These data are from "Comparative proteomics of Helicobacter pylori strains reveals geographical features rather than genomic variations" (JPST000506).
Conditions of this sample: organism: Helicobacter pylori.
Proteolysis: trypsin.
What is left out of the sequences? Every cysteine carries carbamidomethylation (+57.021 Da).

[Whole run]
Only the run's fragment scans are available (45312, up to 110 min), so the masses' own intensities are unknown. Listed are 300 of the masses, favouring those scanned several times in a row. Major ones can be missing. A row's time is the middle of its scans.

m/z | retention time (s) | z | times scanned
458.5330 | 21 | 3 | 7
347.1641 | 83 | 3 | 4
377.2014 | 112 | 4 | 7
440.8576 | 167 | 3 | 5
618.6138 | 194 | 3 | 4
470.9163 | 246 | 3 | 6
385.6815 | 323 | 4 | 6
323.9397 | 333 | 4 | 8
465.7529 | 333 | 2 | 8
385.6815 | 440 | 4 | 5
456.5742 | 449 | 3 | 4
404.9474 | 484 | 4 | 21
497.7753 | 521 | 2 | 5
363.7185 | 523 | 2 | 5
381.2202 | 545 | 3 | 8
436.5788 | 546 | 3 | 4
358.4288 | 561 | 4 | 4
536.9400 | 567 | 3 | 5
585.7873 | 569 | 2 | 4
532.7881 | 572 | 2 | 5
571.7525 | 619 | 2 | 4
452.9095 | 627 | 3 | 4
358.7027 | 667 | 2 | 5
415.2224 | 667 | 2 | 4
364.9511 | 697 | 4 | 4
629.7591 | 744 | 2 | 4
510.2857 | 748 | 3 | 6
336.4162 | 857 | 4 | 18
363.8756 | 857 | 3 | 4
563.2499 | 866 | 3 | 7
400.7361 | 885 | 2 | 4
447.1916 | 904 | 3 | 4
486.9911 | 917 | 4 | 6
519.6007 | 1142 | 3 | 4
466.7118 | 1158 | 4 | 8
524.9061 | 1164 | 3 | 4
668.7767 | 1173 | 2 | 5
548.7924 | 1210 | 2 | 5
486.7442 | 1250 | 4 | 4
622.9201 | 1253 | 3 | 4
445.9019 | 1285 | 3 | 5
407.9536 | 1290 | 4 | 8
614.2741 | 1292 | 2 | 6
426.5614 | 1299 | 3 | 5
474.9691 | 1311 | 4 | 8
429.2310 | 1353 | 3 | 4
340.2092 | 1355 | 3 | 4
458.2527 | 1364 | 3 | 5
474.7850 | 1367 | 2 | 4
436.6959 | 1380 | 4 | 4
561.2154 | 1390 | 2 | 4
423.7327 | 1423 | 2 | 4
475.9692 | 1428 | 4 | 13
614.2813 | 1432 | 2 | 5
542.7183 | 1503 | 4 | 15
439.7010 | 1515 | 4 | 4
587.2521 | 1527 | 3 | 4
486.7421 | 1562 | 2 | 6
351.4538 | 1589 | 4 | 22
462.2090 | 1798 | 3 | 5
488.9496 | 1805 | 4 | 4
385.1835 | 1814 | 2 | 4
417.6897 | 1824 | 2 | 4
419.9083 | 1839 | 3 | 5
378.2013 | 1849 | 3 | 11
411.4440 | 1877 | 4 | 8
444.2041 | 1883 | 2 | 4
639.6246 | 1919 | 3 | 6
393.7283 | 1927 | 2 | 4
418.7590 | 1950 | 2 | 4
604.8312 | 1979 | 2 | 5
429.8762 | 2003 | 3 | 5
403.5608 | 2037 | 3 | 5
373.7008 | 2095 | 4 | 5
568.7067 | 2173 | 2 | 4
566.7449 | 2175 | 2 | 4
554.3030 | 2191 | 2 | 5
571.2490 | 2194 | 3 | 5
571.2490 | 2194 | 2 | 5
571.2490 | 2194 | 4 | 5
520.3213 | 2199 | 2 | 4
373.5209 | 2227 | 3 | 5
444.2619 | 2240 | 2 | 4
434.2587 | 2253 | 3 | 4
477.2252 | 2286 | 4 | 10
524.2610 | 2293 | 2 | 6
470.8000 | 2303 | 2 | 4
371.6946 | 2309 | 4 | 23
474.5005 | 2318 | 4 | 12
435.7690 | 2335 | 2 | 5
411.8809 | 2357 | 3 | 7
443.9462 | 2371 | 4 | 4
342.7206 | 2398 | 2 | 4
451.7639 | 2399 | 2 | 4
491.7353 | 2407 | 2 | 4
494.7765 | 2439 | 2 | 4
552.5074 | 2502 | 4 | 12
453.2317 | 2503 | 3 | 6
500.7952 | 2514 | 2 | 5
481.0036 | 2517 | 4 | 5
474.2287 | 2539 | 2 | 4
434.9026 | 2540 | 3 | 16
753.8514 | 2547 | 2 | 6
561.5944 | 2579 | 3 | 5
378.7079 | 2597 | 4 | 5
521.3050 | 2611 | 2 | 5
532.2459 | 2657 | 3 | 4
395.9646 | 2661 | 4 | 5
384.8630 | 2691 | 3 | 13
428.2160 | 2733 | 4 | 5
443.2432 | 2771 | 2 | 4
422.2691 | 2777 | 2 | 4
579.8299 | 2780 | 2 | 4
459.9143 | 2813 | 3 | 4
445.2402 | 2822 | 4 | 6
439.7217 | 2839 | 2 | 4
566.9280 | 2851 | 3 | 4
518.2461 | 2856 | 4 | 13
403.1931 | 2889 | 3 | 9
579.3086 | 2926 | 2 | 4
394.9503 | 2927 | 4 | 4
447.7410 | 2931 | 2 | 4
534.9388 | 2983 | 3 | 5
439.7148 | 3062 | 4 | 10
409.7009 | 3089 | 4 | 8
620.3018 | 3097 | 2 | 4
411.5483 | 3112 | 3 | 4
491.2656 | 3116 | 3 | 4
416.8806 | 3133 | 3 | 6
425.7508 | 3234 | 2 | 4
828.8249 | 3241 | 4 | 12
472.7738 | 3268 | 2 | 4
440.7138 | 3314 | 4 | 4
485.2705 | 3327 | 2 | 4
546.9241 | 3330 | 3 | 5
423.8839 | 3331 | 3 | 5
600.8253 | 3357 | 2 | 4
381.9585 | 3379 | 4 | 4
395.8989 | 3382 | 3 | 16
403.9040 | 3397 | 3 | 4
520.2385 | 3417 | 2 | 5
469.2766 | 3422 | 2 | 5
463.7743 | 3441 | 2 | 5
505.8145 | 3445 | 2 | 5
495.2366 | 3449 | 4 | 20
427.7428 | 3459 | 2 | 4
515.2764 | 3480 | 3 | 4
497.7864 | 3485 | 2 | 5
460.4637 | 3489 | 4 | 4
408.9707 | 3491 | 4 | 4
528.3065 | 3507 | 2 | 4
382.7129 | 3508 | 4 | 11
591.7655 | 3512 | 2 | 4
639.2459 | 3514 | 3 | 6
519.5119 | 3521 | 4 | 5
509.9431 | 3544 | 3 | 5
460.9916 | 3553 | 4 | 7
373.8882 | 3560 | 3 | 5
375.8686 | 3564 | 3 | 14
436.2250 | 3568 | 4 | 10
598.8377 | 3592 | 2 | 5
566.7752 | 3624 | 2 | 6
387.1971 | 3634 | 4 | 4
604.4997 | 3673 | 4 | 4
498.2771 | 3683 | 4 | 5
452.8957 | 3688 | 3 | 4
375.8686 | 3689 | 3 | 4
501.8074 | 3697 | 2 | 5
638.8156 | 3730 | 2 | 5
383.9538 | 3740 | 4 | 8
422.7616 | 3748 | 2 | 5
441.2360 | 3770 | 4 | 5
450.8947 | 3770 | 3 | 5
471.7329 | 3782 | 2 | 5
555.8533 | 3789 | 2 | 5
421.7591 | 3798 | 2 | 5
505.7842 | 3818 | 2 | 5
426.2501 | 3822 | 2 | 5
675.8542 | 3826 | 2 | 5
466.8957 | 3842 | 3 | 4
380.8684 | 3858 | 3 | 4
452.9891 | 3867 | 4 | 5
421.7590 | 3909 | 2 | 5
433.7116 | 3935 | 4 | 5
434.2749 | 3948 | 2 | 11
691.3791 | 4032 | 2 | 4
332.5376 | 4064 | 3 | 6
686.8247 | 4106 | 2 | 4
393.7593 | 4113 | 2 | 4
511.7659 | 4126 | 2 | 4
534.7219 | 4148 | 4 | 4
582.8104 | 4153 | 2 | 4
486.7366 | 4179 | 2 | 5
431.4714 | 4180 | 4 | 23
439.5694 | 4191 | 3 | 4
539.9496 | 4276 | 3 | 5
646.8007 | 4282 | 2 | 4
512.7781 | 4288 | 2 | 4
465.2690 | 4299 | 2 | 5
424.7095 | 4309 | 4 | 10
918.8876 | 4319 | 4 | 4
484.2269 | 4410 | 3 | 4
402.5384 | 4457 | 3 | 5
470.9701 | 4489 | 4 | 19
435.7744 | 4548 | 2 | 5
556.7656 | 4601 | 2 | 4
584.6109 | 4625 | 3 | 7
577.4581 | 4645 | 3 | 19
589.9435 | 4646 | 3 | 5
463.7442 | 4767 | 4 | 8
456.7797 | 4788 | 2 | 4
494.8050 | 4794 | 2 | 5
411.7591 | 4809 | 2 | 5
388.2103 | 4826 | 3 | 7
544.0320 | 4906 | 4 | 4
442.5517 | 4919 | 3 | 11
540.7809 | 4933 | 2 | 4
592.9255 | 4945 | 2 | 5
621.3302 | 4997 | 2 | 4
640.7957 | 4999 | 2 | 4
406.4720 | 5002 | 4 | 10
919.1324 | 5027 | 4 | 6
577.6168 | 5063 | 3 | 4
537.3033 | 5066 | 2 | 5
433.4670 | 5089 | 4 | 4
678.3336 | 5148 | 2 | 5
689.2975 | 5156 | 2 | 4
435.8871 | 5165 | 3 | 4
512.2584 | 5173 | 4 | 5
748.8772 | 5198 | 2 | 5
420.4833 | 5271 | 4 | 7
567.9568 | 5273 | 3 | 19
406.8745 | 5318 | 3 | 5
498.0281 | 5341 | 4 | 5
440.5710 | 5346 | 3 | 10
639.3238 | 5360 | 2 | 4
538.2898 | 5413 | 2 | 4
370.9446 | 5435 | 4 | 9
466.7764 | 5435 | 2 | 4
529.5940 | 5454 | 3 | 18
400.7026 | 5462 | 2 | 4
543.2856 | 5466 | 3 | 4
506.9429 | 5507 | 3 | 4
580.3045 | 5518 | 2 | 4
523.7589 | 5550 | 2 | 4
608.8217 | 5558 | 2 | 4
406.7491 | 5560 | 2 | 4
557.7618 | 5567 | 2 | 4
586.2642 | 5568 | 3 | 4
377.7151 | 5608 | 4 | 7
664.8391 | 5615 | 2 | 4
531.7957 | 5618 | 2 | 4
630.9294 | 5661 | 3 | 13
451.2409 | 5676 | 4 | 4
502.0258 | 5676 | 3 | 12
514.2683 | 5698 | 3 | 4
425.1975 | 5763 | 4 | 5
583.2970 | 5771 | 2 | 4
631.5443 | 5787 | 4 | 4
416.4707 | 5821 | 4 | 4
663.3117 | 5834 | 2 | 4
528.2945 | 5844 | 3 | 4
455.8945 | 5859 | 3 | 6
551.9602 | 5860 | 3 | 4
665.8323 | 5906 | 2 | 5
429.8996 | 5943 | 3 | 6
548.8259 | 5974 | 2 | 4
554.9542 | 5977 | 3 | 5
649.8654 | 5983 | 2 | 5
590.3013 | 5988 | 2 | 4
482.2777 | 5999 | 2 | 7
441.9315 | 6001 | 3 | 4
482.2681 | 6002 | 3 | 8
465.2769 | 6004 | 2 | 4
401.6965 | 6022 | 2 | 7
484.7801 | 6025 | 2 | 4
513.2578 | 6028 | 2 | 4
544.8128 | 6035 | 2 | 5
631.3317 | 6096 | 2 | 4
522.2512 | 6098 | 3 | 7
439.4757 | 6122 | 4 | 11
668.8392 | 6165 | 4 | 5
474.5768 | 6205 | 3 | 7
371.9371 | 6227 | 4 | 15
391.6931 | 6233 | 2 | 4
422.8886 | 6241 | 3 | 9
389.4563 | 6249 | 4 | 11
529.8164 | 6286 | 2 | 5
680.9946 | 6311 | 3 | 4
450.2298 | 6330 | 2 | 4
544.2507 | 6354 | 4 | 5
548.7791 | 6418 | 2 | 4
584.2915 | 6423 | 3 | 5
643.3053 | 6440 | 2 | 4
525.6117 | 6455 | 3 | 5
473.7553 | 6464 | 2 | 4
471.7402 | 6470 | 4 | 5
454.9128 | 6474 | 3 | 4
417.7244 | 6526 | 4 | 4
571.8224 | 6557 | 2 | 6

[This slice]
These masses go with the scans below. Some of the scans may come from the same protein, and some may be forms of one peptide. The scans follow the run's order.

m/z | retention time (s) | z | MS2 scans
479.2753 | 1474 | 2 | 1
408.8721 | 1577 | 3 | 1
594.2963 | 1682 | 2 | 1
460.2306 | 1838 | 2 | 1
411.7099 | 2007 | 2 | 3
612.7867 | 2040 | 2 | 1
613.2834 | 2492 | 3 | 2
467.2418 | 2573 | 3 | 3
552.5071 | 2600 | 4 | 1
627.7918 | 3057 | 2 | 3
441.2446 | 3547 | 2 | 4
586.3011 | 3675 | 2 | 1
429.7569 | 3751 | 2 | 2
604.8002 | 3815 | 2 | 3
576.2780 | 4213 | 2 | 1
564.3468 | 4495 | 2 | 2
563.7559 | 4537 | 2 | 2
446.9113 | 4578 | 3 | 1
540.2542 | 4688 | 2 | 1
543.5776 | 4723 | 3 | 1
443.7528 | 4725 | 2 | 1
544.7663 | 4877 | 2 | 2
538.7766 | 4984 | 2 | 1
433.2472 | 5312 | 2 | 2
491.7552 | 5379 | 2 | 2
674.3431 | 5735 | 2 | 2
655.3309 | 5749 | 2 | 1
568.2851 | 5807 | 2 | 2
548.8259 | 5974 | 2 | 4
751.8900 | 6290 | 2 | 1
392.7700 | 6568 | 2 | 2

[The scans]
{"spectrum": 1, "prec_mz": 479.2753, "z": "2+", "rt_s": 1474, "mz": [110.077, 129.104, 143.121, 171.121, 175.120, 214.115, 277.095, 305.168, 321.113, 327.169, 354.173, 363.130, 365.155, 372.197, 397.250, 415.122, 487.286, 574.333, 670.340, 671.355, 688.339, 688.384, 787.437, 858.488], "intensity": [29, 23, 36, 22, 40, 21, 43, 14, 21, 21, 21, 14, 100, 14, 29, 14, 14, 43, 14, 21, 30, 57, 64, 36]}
Peak labels: 143.12 a2; 175.12 y1; 574.33 y5; 671.36 y6-NH3; 688.38 y6; 787.44 y7; 858.49 y8
ID: VAVNSVNVR
Reliability: almost certain
Source protein: SH3b domain-containing protein (AA973_05660, A0A1A9H9Y7)

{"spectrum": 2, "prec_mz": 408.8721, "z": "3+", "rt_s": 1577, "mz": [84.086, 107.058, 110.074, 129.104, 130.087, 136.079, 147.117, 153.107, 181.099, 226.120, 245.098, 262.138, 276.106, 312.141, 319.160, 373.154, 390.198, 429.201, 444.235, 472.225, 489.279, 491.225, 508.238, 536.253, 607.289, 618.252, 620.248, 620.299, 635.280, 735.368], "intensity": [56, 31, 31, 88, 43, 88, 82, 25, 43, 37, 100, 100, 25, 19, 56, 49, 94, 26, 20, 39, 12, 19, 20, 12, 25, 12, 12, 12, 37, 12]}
Peak labels: 129.10 y1-H2O; 130.09 y1-NH3; 262.14 y2; 319.16 y3; 373.15 internal PM(+15.99)Q; 390.20 y4; 472.23 b4; 607.29 a5; 618.25 b5-NH3; 635.28 b5; 735.37 y7-H2O
ID: VPM(+15.99)QYTVAGDK
Reliability: almost certain
Source protein: Polyisoprenoid-binding protein (F7218_01010, A0A0L0QDQ7)

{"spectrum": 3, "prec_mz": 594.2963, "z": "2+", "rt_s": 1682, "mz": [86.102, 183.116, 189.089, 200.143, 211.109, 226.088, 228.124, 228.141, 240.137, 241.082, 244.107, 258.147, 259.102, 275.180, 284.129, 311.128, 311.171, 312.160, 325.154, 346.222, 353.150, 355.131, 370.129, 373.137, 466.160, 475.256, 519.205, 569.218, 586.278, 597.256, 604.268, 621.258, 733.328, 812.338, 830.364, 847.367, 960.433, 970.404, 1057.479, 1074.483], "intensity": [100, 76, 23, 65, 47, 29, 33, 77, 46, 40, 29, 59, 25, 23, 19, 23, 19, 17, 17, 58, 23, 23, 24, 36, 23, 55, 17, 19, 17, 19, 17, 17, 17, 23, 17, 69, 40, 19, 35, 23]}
Peak labels: 200.14 a2; 211.11 b2-NH3; 258.15 y2-NH3; 373.14 internal NEE; 475.26 y4; 586.28 y5-H2O; 733.33 y6; 830.36 y7-NH3; 847.37 y7; 1057.48 y9-NH3
ID: ININEEEAQK
Reliability: highly likely
Source protein: Aspartate--tRNA(Asp/Asn) ligase (aspS, Q9ZLL9)

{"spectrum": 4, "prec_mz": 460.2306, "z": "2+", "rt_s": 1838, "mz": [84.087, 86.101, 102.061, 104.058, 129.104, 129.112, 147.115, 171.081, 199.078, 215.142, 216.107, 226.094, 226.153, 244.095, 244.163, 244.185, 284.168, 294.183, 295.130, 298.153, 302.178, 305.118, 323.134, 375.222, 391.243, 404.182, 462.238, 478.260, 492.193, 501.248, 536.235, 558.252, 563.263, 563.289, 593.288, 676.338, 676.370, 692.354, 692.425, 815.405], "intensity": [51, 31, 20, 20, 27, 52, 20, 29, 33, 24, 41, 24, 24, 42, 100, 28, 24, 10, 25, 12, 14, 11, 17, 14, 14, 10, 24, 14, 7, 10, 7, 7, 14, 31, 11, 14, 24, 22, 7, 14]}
Peak labels: 129.10 y1-H2O; 147.12 y1; 226.15 y2-H2O; 244.10 b2; 244.16 y2; 462.24 y4; 563.29 y5; 676.37 y6
ID: NEITSMPK
Reliability: almost certain
Source protein: Hop family outer membrane protein HopJ/HopK (hopJ, A0AAE7PEZ4)

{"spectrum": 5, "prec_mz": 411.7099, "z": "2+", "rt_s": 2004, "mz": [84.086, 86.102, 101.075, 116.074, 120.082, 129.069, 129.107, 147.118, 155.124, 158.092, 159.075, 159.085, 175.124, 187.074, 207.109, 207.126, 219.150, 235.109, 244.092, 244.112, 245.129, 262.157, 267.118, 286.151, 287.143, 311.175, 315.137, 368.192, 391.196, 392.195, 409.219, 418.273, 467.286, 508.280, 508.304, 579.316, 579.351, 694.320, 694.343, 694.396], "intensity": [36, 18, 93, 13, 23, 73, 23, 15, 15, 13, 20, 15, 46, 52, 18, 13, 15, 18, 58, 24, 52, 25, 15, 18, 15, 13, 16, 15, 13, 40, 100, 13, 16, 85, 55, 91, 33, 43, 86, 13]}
Peak labels: 120.08 Imm-F; 158.09 y1-NH3; 244.09 b3; 409.22 y3; 508.28 y4; 579.32 y5; 694.34 y6
ID: GADAVFSR
Reliability: almost certain
Source protein: Aspartate--tRNA(Asp/Asn) ligase (aspS, Q9ZLL9)

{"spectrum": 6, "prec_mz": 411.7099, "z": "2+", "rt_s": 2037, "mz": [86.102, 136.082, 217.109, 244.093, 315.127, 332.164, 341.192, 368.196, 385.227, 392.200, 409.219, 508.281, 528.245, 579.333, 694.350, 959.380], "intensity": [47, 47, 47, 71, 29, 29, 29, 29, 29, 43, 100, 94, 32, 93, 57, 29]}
The same precursor as scan 5. Shared peaks include scan 5's b3, y3, y4 and y6.
Peak labels: 244.09 b3; 315.13 b4; 392.20 y3-NH3; 409.22 y3; 508.28 y4; 579.33 y5; 694.35 y6
ID: GADAVFSR
Reliability: almost certain
Source protein: Aspartate--tRNA(Asp/Asn) ligase (aspS, Q9ZLL9)

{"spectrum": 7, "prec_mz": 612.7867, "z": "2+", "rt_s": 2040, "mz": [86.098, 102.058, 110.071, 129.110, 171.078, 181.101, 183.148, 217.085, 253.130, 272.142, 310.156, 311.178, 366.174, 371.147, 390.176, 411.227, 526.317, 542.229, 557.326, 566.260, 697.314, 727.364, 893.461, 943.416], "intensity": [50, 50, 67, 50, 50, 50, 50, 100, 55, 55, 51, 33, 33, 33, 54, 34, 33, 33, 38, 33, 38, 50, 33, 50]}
Peak labels: no assignments
ID: unassigned

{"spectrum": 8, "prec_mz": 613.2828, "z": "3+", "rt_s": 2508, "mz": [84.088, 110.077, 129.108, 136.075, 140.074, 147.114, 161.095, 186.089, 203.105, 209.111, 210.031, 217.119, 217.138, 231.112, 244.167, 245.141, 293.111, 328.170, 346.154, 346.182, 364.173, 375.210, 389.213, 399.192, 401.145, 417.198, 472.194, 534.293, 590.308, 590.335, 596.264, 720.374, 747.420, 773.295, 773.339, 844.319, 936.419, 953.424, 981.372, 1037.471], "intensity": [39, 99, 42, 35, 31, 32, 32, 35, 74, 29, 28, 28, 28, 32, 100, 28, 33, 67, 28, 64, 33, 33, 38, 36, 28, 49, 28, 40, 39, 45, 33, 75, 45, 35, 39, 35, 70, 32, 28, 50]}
Peak labels: 136.08 Imm-Y; 147.11 y1; 203.11 a2; 244.17 y2; 375.21 y3; 417.20 internal HAAH; 472.19 internal NGYH; 720.37 y6
ID: TENGYHAAHHPFTMPK
Reliability: highly likely
Source protein: Aspartate--tRNA(Asp/Asn) ligase (aspS, Q9ZLL9)

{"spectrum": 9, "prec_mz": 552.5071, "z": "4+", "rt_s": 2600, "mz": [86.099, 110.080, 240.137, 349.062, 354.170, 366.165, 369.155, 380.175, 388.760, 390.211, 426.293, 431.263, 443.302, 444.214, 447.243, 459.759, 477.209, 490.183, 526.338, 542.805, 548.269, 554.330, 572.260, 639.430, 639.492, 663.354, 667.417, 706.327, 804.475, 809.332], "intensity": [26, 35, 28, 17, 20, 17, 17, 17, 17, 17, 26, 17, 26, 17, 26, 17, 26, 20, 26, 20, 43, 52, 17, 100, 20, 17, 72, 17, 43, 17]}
Peak labels: no assignments
ID: no reliable match

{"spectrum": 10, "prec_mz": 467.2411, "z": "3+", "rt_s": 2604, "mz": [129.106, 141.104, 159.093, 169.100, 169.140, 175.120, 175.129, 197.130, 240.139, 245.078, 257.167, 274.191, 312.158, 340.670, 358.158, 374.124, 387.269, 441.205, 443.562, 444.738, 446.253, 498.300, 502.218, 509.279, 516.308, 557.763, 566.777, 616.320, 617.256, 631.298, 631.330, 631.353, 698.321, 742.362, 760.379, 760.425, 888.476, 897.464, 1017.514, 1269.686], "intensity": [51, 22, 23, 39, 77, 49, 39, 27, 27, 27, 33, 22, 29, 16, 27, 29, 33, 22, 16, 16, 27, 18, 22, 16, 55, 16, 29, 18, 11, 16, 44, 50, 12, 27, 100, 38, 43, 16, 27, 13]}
Peak labels: 141.10 a2; 169.10 b2; 175.12 y1; 197.13 internal PV; 245.08 internal DE; 274.19 y2; 312.16 b6-NH3++; 358.16 internal DEL; 387.27 y3; 443.56 y11+++; 444.74 y7++; 498.30 y4-H2O; 516.31 y4; 557.76 y9-H2O++; 566.78 y9++; 616.32 y10++; 631.33 y5; 742.36 y6-H2O; 760.38 y6; 888.48 y7; 1017.51 y8
ID: APVDEKEDELVR
Reliability: almost certain
Source protein: a variant or close relative of RNA polymerase sigma factor RpoD (rpoD, P55993)

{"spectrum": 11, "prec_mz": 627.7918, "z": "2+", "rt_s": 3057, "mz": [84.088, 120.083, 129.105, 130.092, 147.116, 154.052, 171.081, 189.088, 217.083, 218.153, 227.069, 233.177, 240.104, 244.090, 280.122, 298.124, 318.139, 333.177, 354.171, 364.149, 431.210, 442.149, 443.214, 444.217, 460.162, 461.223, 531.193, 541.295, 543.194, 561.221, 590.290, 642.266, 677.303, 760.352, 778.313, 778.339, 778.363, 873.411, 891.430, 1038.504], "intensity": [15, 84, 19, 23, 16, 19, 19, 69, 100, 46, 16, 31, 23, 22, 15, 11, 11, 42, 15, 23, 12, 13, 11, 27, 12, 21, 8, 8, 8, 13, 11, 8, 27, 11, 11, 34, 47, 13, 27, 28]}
Peak labels: 120.08 Imm-F; 189.09 a2; 217.08 b2; 218.15 y2; 244.09 internal QD; 333.18 y3; 364.15 b3; 431.21 internal LTSE; 444.22 y4-NH3; 677.30 y6; 760.35 y7-H2O; 778.36 y7; 891.43 y8; 1038.50 y9
ID: SEFLTSEQDAK
Reliability: almost certain
Source protein: NADH-quinone oxidoreductase subunit I (nuoI, Q9ZJV9)

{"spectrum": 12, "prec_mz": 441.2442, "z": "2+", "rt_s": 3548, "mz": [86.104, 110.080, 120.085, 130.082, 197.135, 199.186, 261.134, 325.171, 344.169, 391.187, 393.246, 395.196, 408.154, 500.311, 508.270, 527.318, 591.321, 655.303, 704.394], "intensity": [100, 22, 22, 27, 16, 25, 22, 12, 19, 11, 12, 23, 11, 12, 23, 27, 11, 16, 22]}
Peak labels: 395.20 y3; 508.27 y4; 591.32 y5-CH4SO; 655.30 y5
ID: LIM(+15.99)LM(+15.99)TK
Reliability: highly likely
Source protein: Aspartate--tRNA(Asp/Asn) ligase (aspS, Q9ZLL9)

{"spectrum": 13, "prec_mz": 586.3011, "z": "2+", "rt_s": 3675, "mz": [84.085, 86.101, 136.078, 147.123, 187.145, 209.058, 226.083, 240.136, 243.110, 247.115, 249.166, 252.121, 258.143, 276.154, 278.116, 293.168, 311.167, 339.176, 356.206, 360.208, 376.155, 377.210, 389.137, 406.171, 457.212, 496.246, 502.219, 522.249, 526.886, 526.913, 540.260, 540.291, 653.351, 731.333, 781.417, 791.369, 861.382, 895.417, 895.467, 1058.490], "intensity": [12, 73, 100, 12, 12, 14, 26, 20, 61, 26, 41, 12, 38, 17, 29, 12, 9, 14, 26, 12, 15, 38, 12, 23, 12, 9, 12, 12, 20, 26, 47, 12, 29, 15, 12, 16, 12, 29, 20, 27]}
Peak labels: 136.08 Imm-Y; 249.17 a2; 258.14 y2-H2O; 276.15 y2; 377.21 y3; 522.25 y4-H2O; 540.26 y4; 653.35 y5; 781.42 y6; 895.47 y7
ID: IYNQIYTEK
Reliability: almost certain
Source protein: Mechanosensitive ion channel family protein (AM496_00570, A0ABD4B8D3)

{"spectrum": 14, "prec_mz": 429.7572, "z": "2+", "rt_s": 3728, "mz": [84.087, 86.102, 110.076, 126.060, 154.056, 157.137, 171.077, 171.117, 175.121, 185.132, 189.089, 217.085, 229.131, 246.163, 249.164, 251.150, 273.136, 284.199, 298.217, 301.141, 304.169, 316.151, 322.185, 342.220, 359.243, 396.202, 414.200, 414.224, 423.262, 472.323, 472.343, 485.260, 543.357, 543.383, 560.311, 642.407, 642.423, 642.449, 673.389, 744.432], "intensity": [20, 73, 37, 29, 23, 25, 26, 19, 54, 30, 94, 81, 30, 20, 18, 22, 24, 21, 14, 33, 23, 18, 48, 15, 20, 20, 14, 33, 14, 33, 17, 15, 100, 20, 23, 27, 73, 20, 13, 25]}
Peak labels: 175.12 y1; 189.09 a2; 217.09 b2; 229.13 y2-NH3; 284.20 internal VAL; 316.15 b3; 342.22 y3-NH3; 359.24 y3; 472.32 y4; 543.36 y5; 642.42 y6
ID: SEVALIAR
Reliability: almost certain
Source protein: a variant or close relative of Aspartate--tRNA(Asp/Asn) ligase (aspS, Q9ZLL9)

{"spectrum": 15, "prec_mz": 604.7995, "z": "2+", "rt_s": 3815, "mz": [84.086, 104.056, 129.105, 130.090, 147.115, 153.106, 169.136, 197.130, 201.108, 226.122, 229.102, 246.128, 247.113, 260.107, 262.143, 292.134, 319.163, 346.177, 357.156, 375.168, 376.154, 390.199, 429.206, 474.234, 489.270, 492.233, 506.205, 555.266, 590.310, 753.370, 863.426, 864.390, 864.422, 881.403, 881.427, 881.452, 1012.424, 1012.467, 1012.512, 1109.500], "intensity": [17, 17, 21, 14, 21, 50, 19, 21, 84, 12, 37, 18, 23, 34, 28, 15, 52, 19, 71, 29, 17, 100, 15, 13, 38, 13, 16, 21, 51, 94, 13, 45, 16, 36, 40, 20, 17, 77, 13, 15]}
Against scan 2, this peptide measures about 16.01 Da lighter. The peaks in common include that scan's y2, y3 and y4.
Peak labels: 147.12 y1; 169.14 a2; 197.13 b2; 201.11 internal PM-CO; 229.10 internal PM; 260.11 internal MQ; 262.14 y2; 319.16 y3; 390.20 y4; 489.27 y5; 555.27 y10++; 590.31 y6; 753.37 y7; 863.43 y8-H2O; 864.42 y8-NH3; 881.43 y8; 1012.47 y9
ID: VPMQYTVAGDK
Reliability: almost certain
Source protein: Polyisoprenoid-binding protein (F7218_01010, A0A0L0QDQ7)

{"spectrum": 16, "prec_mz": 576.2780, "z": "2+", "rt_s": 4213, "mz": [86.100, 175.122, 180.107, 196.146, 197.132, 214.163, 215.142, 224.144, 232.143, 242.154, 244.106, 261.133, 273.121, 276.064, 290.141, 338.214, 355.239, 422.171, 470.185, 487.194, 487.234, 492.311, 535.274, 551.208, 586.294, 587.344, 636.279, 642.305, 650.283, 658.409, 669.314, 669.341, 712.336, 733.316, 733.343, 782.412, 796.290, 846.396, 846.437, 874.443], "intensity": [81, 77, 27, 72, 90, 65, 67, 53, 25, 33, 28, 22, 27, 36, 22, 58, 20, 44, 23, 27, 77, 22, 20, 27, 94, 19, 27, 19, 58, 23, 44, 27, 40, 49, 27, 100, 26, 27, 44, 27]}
Peak labels: 224.14 b2-H2O; 242.15 b2; 273.12 y2-NH3; 290.14 y2; 355.24 b3; 586.29 y6-CH4SO; 650.28 y6
ID: QLLM(+15.99)VGGM(+15.99)DR
Reliability: highly likely
Source protein: Aspartate--tRNA(Asp/Asn) ligase (aspS, Q9ZLL9)

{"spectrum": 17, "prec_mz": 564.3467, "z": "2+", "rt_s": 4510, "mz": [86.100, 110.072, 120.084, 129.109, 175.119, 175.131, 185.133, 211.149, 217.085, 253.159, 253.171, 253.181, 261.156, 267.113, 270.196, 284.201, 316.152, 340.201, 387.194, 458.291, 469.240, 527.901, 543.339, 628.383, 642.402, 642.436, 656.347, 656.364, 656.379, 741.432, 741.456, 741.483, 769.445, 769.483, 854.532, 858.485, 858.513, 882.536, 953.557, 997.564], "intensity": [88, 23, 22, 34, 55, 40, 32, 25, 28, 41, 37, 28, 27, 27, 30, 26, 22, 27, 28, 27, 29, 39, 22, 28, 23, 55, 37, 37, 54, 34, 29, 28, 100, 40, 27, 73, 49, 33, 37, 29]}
Peak labels: 86.10 Imm-L/I; 175.12 y1; 253.17 b2-NH3; 270.20 b2; 284.20 internal VAL; 316.15 internal SEV; 340.20 b3-NH3; 387.19 internal SEVA; 469.24 b4-NH3; 628.38 a6; 642.44 y6; 656.38 b6; 858.51 y8; 882.54 b8
ID: LRSEVALIAR
Reliability: almost certain
Source protein: a variant or close relative of Aspartate--tRNA(Asp/Asn) ligase (aspS, Q9ZLL9)

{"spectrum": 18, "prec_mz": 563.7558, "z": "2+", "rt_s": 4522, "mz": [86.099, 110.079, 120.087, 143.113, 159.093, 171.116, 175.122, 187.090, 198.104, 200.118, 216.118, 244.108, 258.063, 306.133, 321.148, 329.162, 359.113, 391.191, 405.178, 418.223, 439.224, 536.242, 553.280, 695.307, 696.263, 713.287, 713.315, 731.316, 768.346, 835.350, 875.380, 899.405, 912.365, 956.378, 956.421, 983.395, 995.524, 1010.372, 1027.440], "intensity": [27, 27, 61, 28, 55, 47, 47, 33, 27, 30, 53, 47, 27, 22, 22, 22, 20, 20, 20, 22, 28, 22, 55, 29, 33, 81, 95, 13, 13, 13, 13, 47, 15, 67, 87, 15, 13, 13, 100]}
Peak labels: 159.09 Imm-W; 171.12 b2; 175.12 y1; 553.28 y4; 695.31 y5-H2O; 713.32 y5; 899.41 y6; 956.42 y7
ID: VAGWCNTYR
Reliability: almost certain
Source protein: Aspartate--tRNA(Asp/Asn) ligase (aspS, Q9ZLL9)

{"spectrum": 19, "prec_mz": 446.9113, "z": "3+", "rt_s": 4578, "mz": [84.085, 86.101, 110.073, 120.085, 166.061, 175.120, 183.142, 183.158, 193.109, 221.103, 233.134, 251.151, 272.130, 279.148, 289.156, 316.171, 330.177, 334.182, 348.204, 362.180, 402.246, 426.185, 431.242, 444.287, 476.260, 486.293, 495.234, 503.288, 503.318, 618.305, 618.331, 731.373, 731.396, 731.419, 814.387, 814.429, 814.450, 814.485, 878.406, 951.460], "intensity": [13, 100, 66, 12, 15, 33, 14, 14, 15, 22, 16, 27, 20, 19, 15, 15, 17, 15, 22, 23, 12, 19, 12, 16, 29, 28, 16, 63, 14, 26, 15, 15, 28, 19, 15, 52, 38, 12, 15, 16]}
Peak labels: 110.07 Imm-H; 175.12 y1; 348.20 internal PIH; 402.25 y3; 503.29 y4; 618.33 y5; 731.40 y6
ID: IPIHM(+15.99)IDTINR
Reliability: almost certain
Source protein: RNA polymerase sigma factor RpoD (rpoD, P55993)

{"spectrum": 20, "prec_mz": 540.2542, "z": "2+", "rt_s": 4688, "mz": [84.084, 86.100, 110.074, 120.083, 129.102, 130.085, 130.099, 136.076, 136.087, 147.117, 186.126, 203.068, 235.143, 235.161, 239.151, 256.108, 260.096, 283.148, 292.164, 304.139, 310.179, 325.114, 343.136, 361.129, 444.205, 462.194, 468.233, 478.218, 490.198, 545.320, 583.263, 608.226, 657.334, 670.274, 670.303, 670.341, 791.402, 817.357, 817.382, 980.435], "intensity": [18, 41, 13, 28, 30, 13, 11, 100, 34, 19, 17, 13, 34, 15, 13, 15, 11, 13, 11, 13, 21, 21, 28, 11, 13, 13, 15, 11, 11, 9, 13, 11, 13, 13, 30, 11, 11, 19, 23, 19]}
Peak labels: 120.08 Imm-F; 129.10 y1-H2O; 130.09 y1-NH3; 136.08 Imm-Y; 235.14 a2; 292.16 y2-H2O; 310.18 y2; 583.26 y5; 670.30 y6; 817.38 y7; 980.44 y8
ID: VYFSDGTYK
Reliability: almost certain
Source protein: Periplasmic protein (HGK51_06960, A0ABD7CEU5)

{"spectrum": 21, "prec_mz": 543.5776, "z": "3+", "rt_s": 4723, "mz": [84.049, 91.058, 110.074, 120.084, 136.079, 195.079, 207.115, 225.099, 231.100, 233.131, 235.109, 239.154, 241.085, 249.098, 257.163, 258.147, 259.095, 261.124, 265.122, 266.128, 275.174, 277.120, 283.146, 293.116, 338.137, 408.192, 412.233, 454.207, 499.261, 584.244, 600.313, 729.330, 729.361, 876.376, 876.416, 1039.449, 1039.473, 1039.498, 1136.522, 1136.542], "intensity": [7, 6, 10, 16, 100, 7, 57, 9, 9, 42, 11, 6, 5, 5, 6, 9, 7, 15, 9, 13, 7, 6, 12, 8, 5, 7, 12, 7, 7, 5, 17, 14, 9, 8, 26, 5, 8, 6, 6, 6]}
Peak labels: 110.07 Imm-H; 120.08 Imm-F; 207.12 a2; 235.11 b2; 257.16 y2-H2O; 258.15 y2-NH3; 275.17 y2; 408.19 internal PYF; 412.23 y3; 454.21 internal TSHQ; 499.26 y4; 600.31 y5; 729.36 y6; 876.42 y7; 1039.47 y8; 1136.54 y9
ID: AYEEPYFETSHQK
Reliability: almost certain
Source protein: Insulinase family protein (HG562_03620, A0AAE7TSN3)

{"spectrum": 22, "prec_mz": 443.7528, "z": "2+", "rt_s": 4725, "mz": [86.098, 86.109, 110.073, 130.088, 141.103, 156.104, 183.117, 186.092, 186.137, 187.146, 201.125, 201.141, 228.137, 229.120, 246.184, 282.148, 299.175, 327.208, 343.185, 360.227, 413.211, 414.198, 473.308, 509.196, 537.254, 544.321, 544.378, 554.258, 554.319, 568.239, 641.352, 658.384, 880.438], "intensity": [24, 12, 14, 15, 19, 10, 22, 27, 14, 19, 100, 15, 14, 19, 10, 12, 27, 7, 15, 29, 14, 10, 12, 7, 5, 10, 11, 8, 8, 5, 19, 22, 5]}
Peak labels: 86.10 Imm-L/I; 130.09 y1-NH3; 201.13 a2; 228.14 internal LN; 229.12 b2; 246.18 y2; 299.18 internal LNA; 360.23 y3; 414.20 b4; 473.31 y4; 641.35 y6-NH3; 658.38 y6
ID: DLNALNVK
Reliability: highly likely
Source protein: Cysteine--tRNA ligase (cysS, A0ABD7CCS3)

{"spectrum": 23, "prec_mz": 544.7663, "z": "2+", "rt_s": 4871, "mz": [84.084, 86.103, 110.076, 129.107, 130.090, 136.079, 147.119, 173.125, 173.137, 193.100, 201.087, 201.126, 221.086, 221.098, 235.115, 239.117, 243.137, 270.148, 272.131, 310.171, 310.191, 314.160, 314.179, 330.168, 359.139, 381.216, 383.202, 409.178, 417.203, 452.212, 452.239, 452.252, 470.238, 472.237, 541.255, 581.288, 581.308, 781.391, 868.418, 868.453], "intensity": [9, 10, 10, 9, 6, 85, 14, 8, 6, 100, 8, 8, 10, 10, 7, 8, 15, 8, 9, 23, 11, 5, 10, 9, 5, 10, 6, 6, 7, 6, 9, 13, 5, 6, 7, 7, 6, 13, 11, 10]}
Peak labels: 193.10 a2; 310.17 y2; 330.17 internal SLE; 381.22 y3; 417.20 internal SSLE; 452.25 y4; 581.29 y5; 868.45 y8
ID: GYSSLEAAYK
Reliability: almost certain
Source protein: ABC transporter ATP-binding protein (AM496_04170, A0ABD4B5N0)

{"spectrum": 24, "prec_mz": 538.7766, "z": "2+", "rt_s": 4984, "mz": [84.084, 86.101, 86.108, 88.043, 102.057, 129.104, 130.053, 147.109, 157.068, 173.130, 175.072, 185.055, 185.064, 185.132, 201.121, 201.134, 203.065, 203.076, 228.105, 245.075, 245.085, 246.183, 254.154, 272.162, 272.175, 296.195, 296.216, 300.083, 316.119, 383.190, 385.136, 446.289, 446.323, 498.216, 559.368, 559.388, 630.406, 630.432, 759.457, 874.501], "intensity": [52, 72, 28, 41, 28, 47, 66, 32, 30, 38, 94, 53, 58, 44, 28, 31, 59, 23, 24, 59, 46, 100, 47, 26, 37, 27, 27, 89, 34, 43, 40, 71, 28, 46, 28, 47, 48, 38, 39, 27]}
Peak labels: 175.07 a2; 185.06 b2-H2O; 203.07 b2; 246.18 y2; 300.08 b3-H2O; 446.29 y4; 559.39 y5; 630.41 y6; 759.46 y7; 874.50 y8
ID: DSDEAISIVK
Reliability: almost certain
Source protein: Mechanosensitive ion channel family protein (AM496_00570, A0ABD4B8D3)

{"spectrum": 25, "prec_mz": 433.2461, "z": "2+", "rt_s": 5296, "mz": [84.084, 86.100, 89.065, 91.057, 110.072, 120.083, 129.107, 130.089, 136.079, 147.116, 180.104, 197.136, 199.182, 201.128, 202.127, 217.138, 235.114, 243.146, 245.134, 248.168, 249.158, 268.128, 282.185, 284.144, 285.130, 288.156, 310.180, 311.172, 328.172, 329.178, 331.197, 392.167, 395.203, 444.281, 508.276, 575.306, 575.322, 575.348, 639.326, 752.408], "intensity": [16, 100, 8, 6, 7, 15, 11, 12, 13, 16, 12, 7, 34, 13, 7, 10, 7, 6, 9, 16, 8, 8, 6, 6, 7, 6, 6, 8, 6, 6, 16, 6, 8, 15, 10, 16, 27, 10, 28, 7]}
Peak labels: 130.09 y1-NH3; 147.12 y1; 199.18 a2; 395.20 y3; 508.28 y4; 639.33 y5; 752.41 y6
ID: LIMLM(+15.99)TK
Reliability: almost certain
Source protein: Aspartate--tRNA(Asp/Asn) ligase (aspS, Q9ZLL9)

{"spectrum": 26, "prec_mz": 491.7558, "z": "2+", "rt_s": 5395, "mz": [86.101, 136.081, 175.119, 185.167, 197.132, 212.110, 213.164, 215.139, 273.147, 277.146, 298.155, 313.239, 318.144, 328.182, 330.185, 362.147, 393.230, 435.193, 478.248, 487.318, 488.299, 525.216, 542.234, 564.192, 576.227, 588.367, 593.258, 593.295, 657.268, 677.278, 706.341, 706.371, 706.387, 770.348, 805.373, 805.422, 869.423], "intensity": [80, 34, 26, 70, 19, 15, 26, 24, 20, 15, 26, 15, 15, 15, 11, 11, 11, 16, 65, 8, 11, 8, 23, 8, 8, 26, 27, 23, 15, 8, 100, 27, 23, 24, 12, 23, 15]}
Peak labels: 175.12 y1; 185.17 a2; 213.16 b2; 362.15 y3-NH3; 525.22 y4-NH3; 542.23 y4; 657.27 y5; 770.35 y6; 805.42 y7-CH4SO; 869.42 y7
ID: IVLDYM(+15.99)GR
Reliability: almost certain
Source protein: Aspartate--tRNA(Asp/Asn) ligase (aspS, Q9ZLL9)

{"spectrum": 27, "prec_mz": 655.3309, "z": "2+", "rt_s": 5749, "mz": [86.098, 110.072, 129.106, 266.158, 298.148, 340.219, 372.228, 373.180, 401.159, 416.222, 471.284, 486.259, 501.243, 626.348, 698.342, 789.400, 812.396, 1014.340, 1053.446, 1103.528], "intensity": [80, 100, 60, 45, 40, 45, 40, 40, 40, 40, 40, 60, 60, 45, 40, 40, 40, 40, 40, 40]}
Peak labels: no assignments
ID: no confident match

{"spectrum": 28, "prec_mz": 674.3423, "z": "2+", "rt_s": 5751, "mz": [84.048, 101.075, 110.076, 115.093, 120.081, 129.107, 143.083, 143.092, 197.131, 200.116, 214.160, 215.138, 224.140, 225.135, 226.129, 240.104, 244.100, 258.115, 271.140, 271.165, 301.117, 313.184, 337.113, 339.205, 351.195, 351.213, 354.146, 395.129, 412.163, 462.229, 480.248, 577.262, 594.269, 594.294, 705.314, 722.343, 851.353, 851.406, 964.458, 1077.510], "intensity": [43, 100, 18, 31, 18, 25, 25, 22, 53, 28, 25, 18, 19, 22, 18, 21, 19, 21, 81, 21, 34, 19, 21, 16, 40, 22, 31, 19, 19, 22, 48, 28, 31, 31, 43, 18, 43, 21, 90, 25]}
Peak labels: 120.08 Imm-F; 143.08 b2; 271.14 b3; 301.12 internal NEG; 462.23 y4-H2O; 480.25 y4; 577.26 y5-NH3; 594.29 y5; 705.31 y6-NH3; 722.34 y6; 851.41 y7; 964.46 y8
ID: AAQILEQNEGFK
Reliability: almost certain
Source protein: Lipid-A-disaccharide synthase (lpxB, A0AAD1G459)

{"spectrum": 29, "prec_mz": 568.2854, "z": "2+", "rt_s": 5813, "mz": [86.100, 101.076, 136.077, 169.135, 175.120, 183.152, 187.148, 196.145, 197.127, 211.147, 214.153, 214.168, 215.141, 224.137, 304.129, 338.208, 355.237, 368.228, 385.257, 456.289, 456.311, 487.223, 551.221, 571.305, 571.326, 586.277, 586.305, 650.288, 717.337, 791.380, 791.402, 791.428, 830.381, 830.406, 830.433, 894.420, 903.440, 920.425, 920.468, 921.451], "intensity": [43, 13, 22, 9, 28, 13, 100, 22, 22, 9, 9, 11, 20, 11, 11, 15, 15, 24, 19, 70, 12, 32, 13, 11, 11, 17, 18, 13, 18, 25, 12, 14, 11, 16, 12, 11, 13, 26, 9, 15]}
Peak labels: 175.12 y1; 214.15 a2; 224.14 b2-H2O; 338.21 b3-NH3; 355.24 b3; 551.22 y5; 650.29 y6; 717.34 y7-CH4SO; 894.42 y8
ID: QLLMVGGM(+15.99)DR
Reliability: highly likely
Source protein: Aspartate--tRNA(Asp/Asn) ligase (aspS, Q9ZLL9)

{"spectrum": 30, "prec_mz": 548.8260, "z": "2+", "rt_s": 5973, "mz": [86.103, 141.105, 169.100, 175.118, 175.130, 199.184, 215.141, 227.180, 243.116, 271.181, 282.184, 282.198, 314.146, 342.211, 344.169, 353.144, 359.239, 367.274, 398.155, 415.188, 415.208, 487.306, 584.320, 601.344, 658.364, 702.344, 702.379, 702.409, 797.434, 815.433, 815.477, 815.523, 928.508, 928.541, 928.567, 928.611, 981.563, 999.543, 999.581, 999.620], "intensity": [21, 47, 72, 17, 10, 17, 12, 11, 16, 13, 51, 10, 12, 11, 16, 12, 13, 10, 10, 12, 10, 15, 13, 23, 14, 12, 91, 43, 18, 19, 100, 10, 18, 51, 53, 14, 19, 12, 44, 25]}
Peak labels: 141.11 a2; 169.10 b2; 175.12 y1; 215.14 internal LT; 271.18 y2-NH3; 282.18 b3; 314.15 internal NQA; 342.21 y3-NH3; 359.24 y3; 487.31 y4; 584.32 y5-NH3; 601.34 y5; 702.38 y6; 815.48 y7; 928.57 y8; 999.58 y9
ID: PALLTNQALR
Reliability: almost certain
Source protein: 4-(cytidine 5'-diphospho)-2-C-methyl-D-erythritol kinase (F7218_03245, A0A7K1NZP8)

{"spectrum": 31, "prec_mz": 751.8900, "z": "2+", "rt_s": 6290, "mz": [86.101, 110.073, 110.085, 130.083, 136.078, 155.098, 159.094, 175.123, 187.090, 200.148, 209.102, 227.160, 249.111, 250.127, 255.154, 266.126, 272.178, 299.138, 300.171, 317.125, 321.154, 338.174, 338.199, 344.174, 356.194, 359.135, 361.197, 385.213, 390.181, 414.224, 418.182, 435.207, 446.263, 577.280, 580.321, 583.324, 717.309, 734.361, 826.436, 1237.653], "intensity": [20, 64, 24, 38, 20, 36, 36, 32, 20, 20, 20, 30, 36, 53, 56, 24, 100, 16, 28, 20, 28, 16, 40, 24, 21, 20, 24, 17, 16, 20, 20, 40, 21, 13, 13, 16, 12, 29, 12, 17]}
Peak labels: 110.07 Imm-H; 159.09 Imm-W; 266.13 b2; 361.20 b3-H2O; 446.26 y4; 583.32 y5; 1237.65 y10
ID: HQLLNQWHALDK
Reliability: highly likely
Source protein: Mechanosensitive ion channel family protein (AM496_00570, A0ABD4B8D3)

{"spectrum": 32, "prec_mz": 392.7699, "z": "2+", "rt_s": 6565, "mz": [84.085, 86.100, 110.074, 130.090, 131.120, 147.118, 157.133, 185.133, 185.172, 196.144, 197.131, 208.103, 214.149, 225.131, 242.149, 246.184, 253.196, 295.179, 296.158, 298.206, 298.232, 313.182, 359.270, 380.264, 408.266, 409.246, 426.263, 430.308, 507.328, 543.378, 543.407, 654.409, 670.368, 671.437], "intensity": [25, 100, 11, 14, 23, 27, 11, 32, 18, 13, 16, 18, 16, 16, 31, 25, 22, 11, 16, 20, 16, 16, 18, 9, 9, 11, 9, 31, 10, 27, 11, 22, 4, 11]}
Peak labels: 242.15 b2; 246.18 y2; 359.27 y3; 408.27 b4-H2O; 409.25 b4-NH3; 426.26 b4; 430.31 y4; 543.38 y5; 654.41 y6-NH3; 671.44 y6
ID: IQIALVK
Reliability: almost certain
Source protein: SsrA-binding protein (smpB, O25985)

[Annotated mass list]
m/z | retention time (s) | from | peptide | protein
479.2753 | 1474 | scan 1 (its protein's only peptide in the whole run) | VAVNSVNVR | SH3b domain-containing protein (A0A1A9H9Y7) (rests on one peptide)
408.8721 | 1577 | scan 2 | VPM(+15.99)QYTVAGDK | Polyisoprenoid-binding protein (A0A0L0QDQ7)
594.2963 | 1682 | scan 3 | ININEEEAQK | aspS
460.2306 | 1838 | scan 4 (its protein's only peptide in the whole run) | NEITSMPK | hopJ (rests on one peptide)
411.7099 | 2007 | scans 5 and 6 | GADAVFSR | aspS
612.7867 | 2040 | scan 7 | no label | -
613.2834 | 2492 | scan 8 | TENGYHAAHHPFTMPK | aspS
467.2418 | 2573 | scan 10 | APVDEKEDELVR | a variant or close relative of rpoD
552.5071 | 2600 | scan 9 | no label | -
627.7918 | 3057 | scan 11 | SEFLTSEQDAK | nuoI
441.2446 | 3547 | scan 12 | LIM(+15.99)LM(+15.99)TK | aspS
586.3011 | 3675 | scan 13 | IYNQIYTEK | Mechanosensitive ion channel family protein (A0ABD4B8D3)
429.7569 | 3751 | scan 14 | SEVALIAR | a variant or close relative of aspS
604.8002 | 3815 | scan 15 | VPMQYTVAGDK | Polyisoprenoid-binding protein (A0A0L0QDQ7)
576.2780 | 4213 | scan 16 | QLLM(+15.99)VGGM(+15.99)DR | aspS
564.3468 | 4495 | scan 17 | LRSEVALIAR | a variant or close relative of aspS
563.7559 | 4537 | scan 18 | VAGWCNTYR | aspS
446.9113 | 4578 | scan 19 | IPIHM(+15.99)IDTINR | rpoD
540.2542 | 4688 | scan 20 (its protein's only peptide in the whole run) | VYFSDGTYK | Periplasmic protein (A0ABD7CEU5) (rests on one peptide)
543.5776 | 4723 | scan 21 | AYEEPYFETSHQK | Insulinase family protein (A0AAE7TSN3)
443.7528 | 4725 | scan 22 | DLNALNVK | cysS
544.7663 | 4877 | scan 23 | GYSSLEAAYK | ABC transporter ATP-binding protein (A0ABD4B5N0)
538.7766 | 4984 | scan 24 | DSDEAISIVK | Mechanosensitive ion channel family protein (A0ABD4B8D3)
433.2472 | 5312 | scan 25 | LIMLM(+15.99)TK | aspS
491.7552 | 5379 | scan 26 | IVLDYM(+15.99)GR | aspS
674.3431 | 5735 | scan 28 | AAQILEQNEGFK | lpxB
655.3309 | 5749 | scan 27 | no label | -
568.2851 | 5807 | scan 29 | QLLMVGGM(+15.99)DR | aspS
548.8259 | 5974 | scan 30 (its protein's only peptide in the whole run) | PALLTNQALR | 4-(cytidine 5'-diphospho)-2-C-methyl-D-erythritol kinase (A0A7K1NZP8) (rests on one peptide)
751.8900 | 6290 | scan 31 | HQLLNQWHALDK | Mechanosensitive ion channel family protein (A0ABD4B8D3)
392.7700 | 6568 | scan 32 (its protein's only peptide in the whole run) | IQIALVK | smpB (rests on one peptide)

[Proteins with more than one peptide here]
- Scans 3, 5, 6, 8, 12, 14, 16, 17, 18, 25, 26 and 29: 9 peptides of Aspartate--tRNA(Asp/Asn) ligase (aspS, Q9ZLL9) or of its close relatives.
- Scans 10 and 19: 2 peptides of RNA polymerase sigma factor RpoD (rpoD, P55993) or of its close relatives.
- Scans 13, 24 and 31: 3 peptides of Mechanosensitive ion channel family protein (AM496_00570, A0ABD4B8D3). These scans cover residues 53-61, 163-174 and 209-218 of its 523 residues.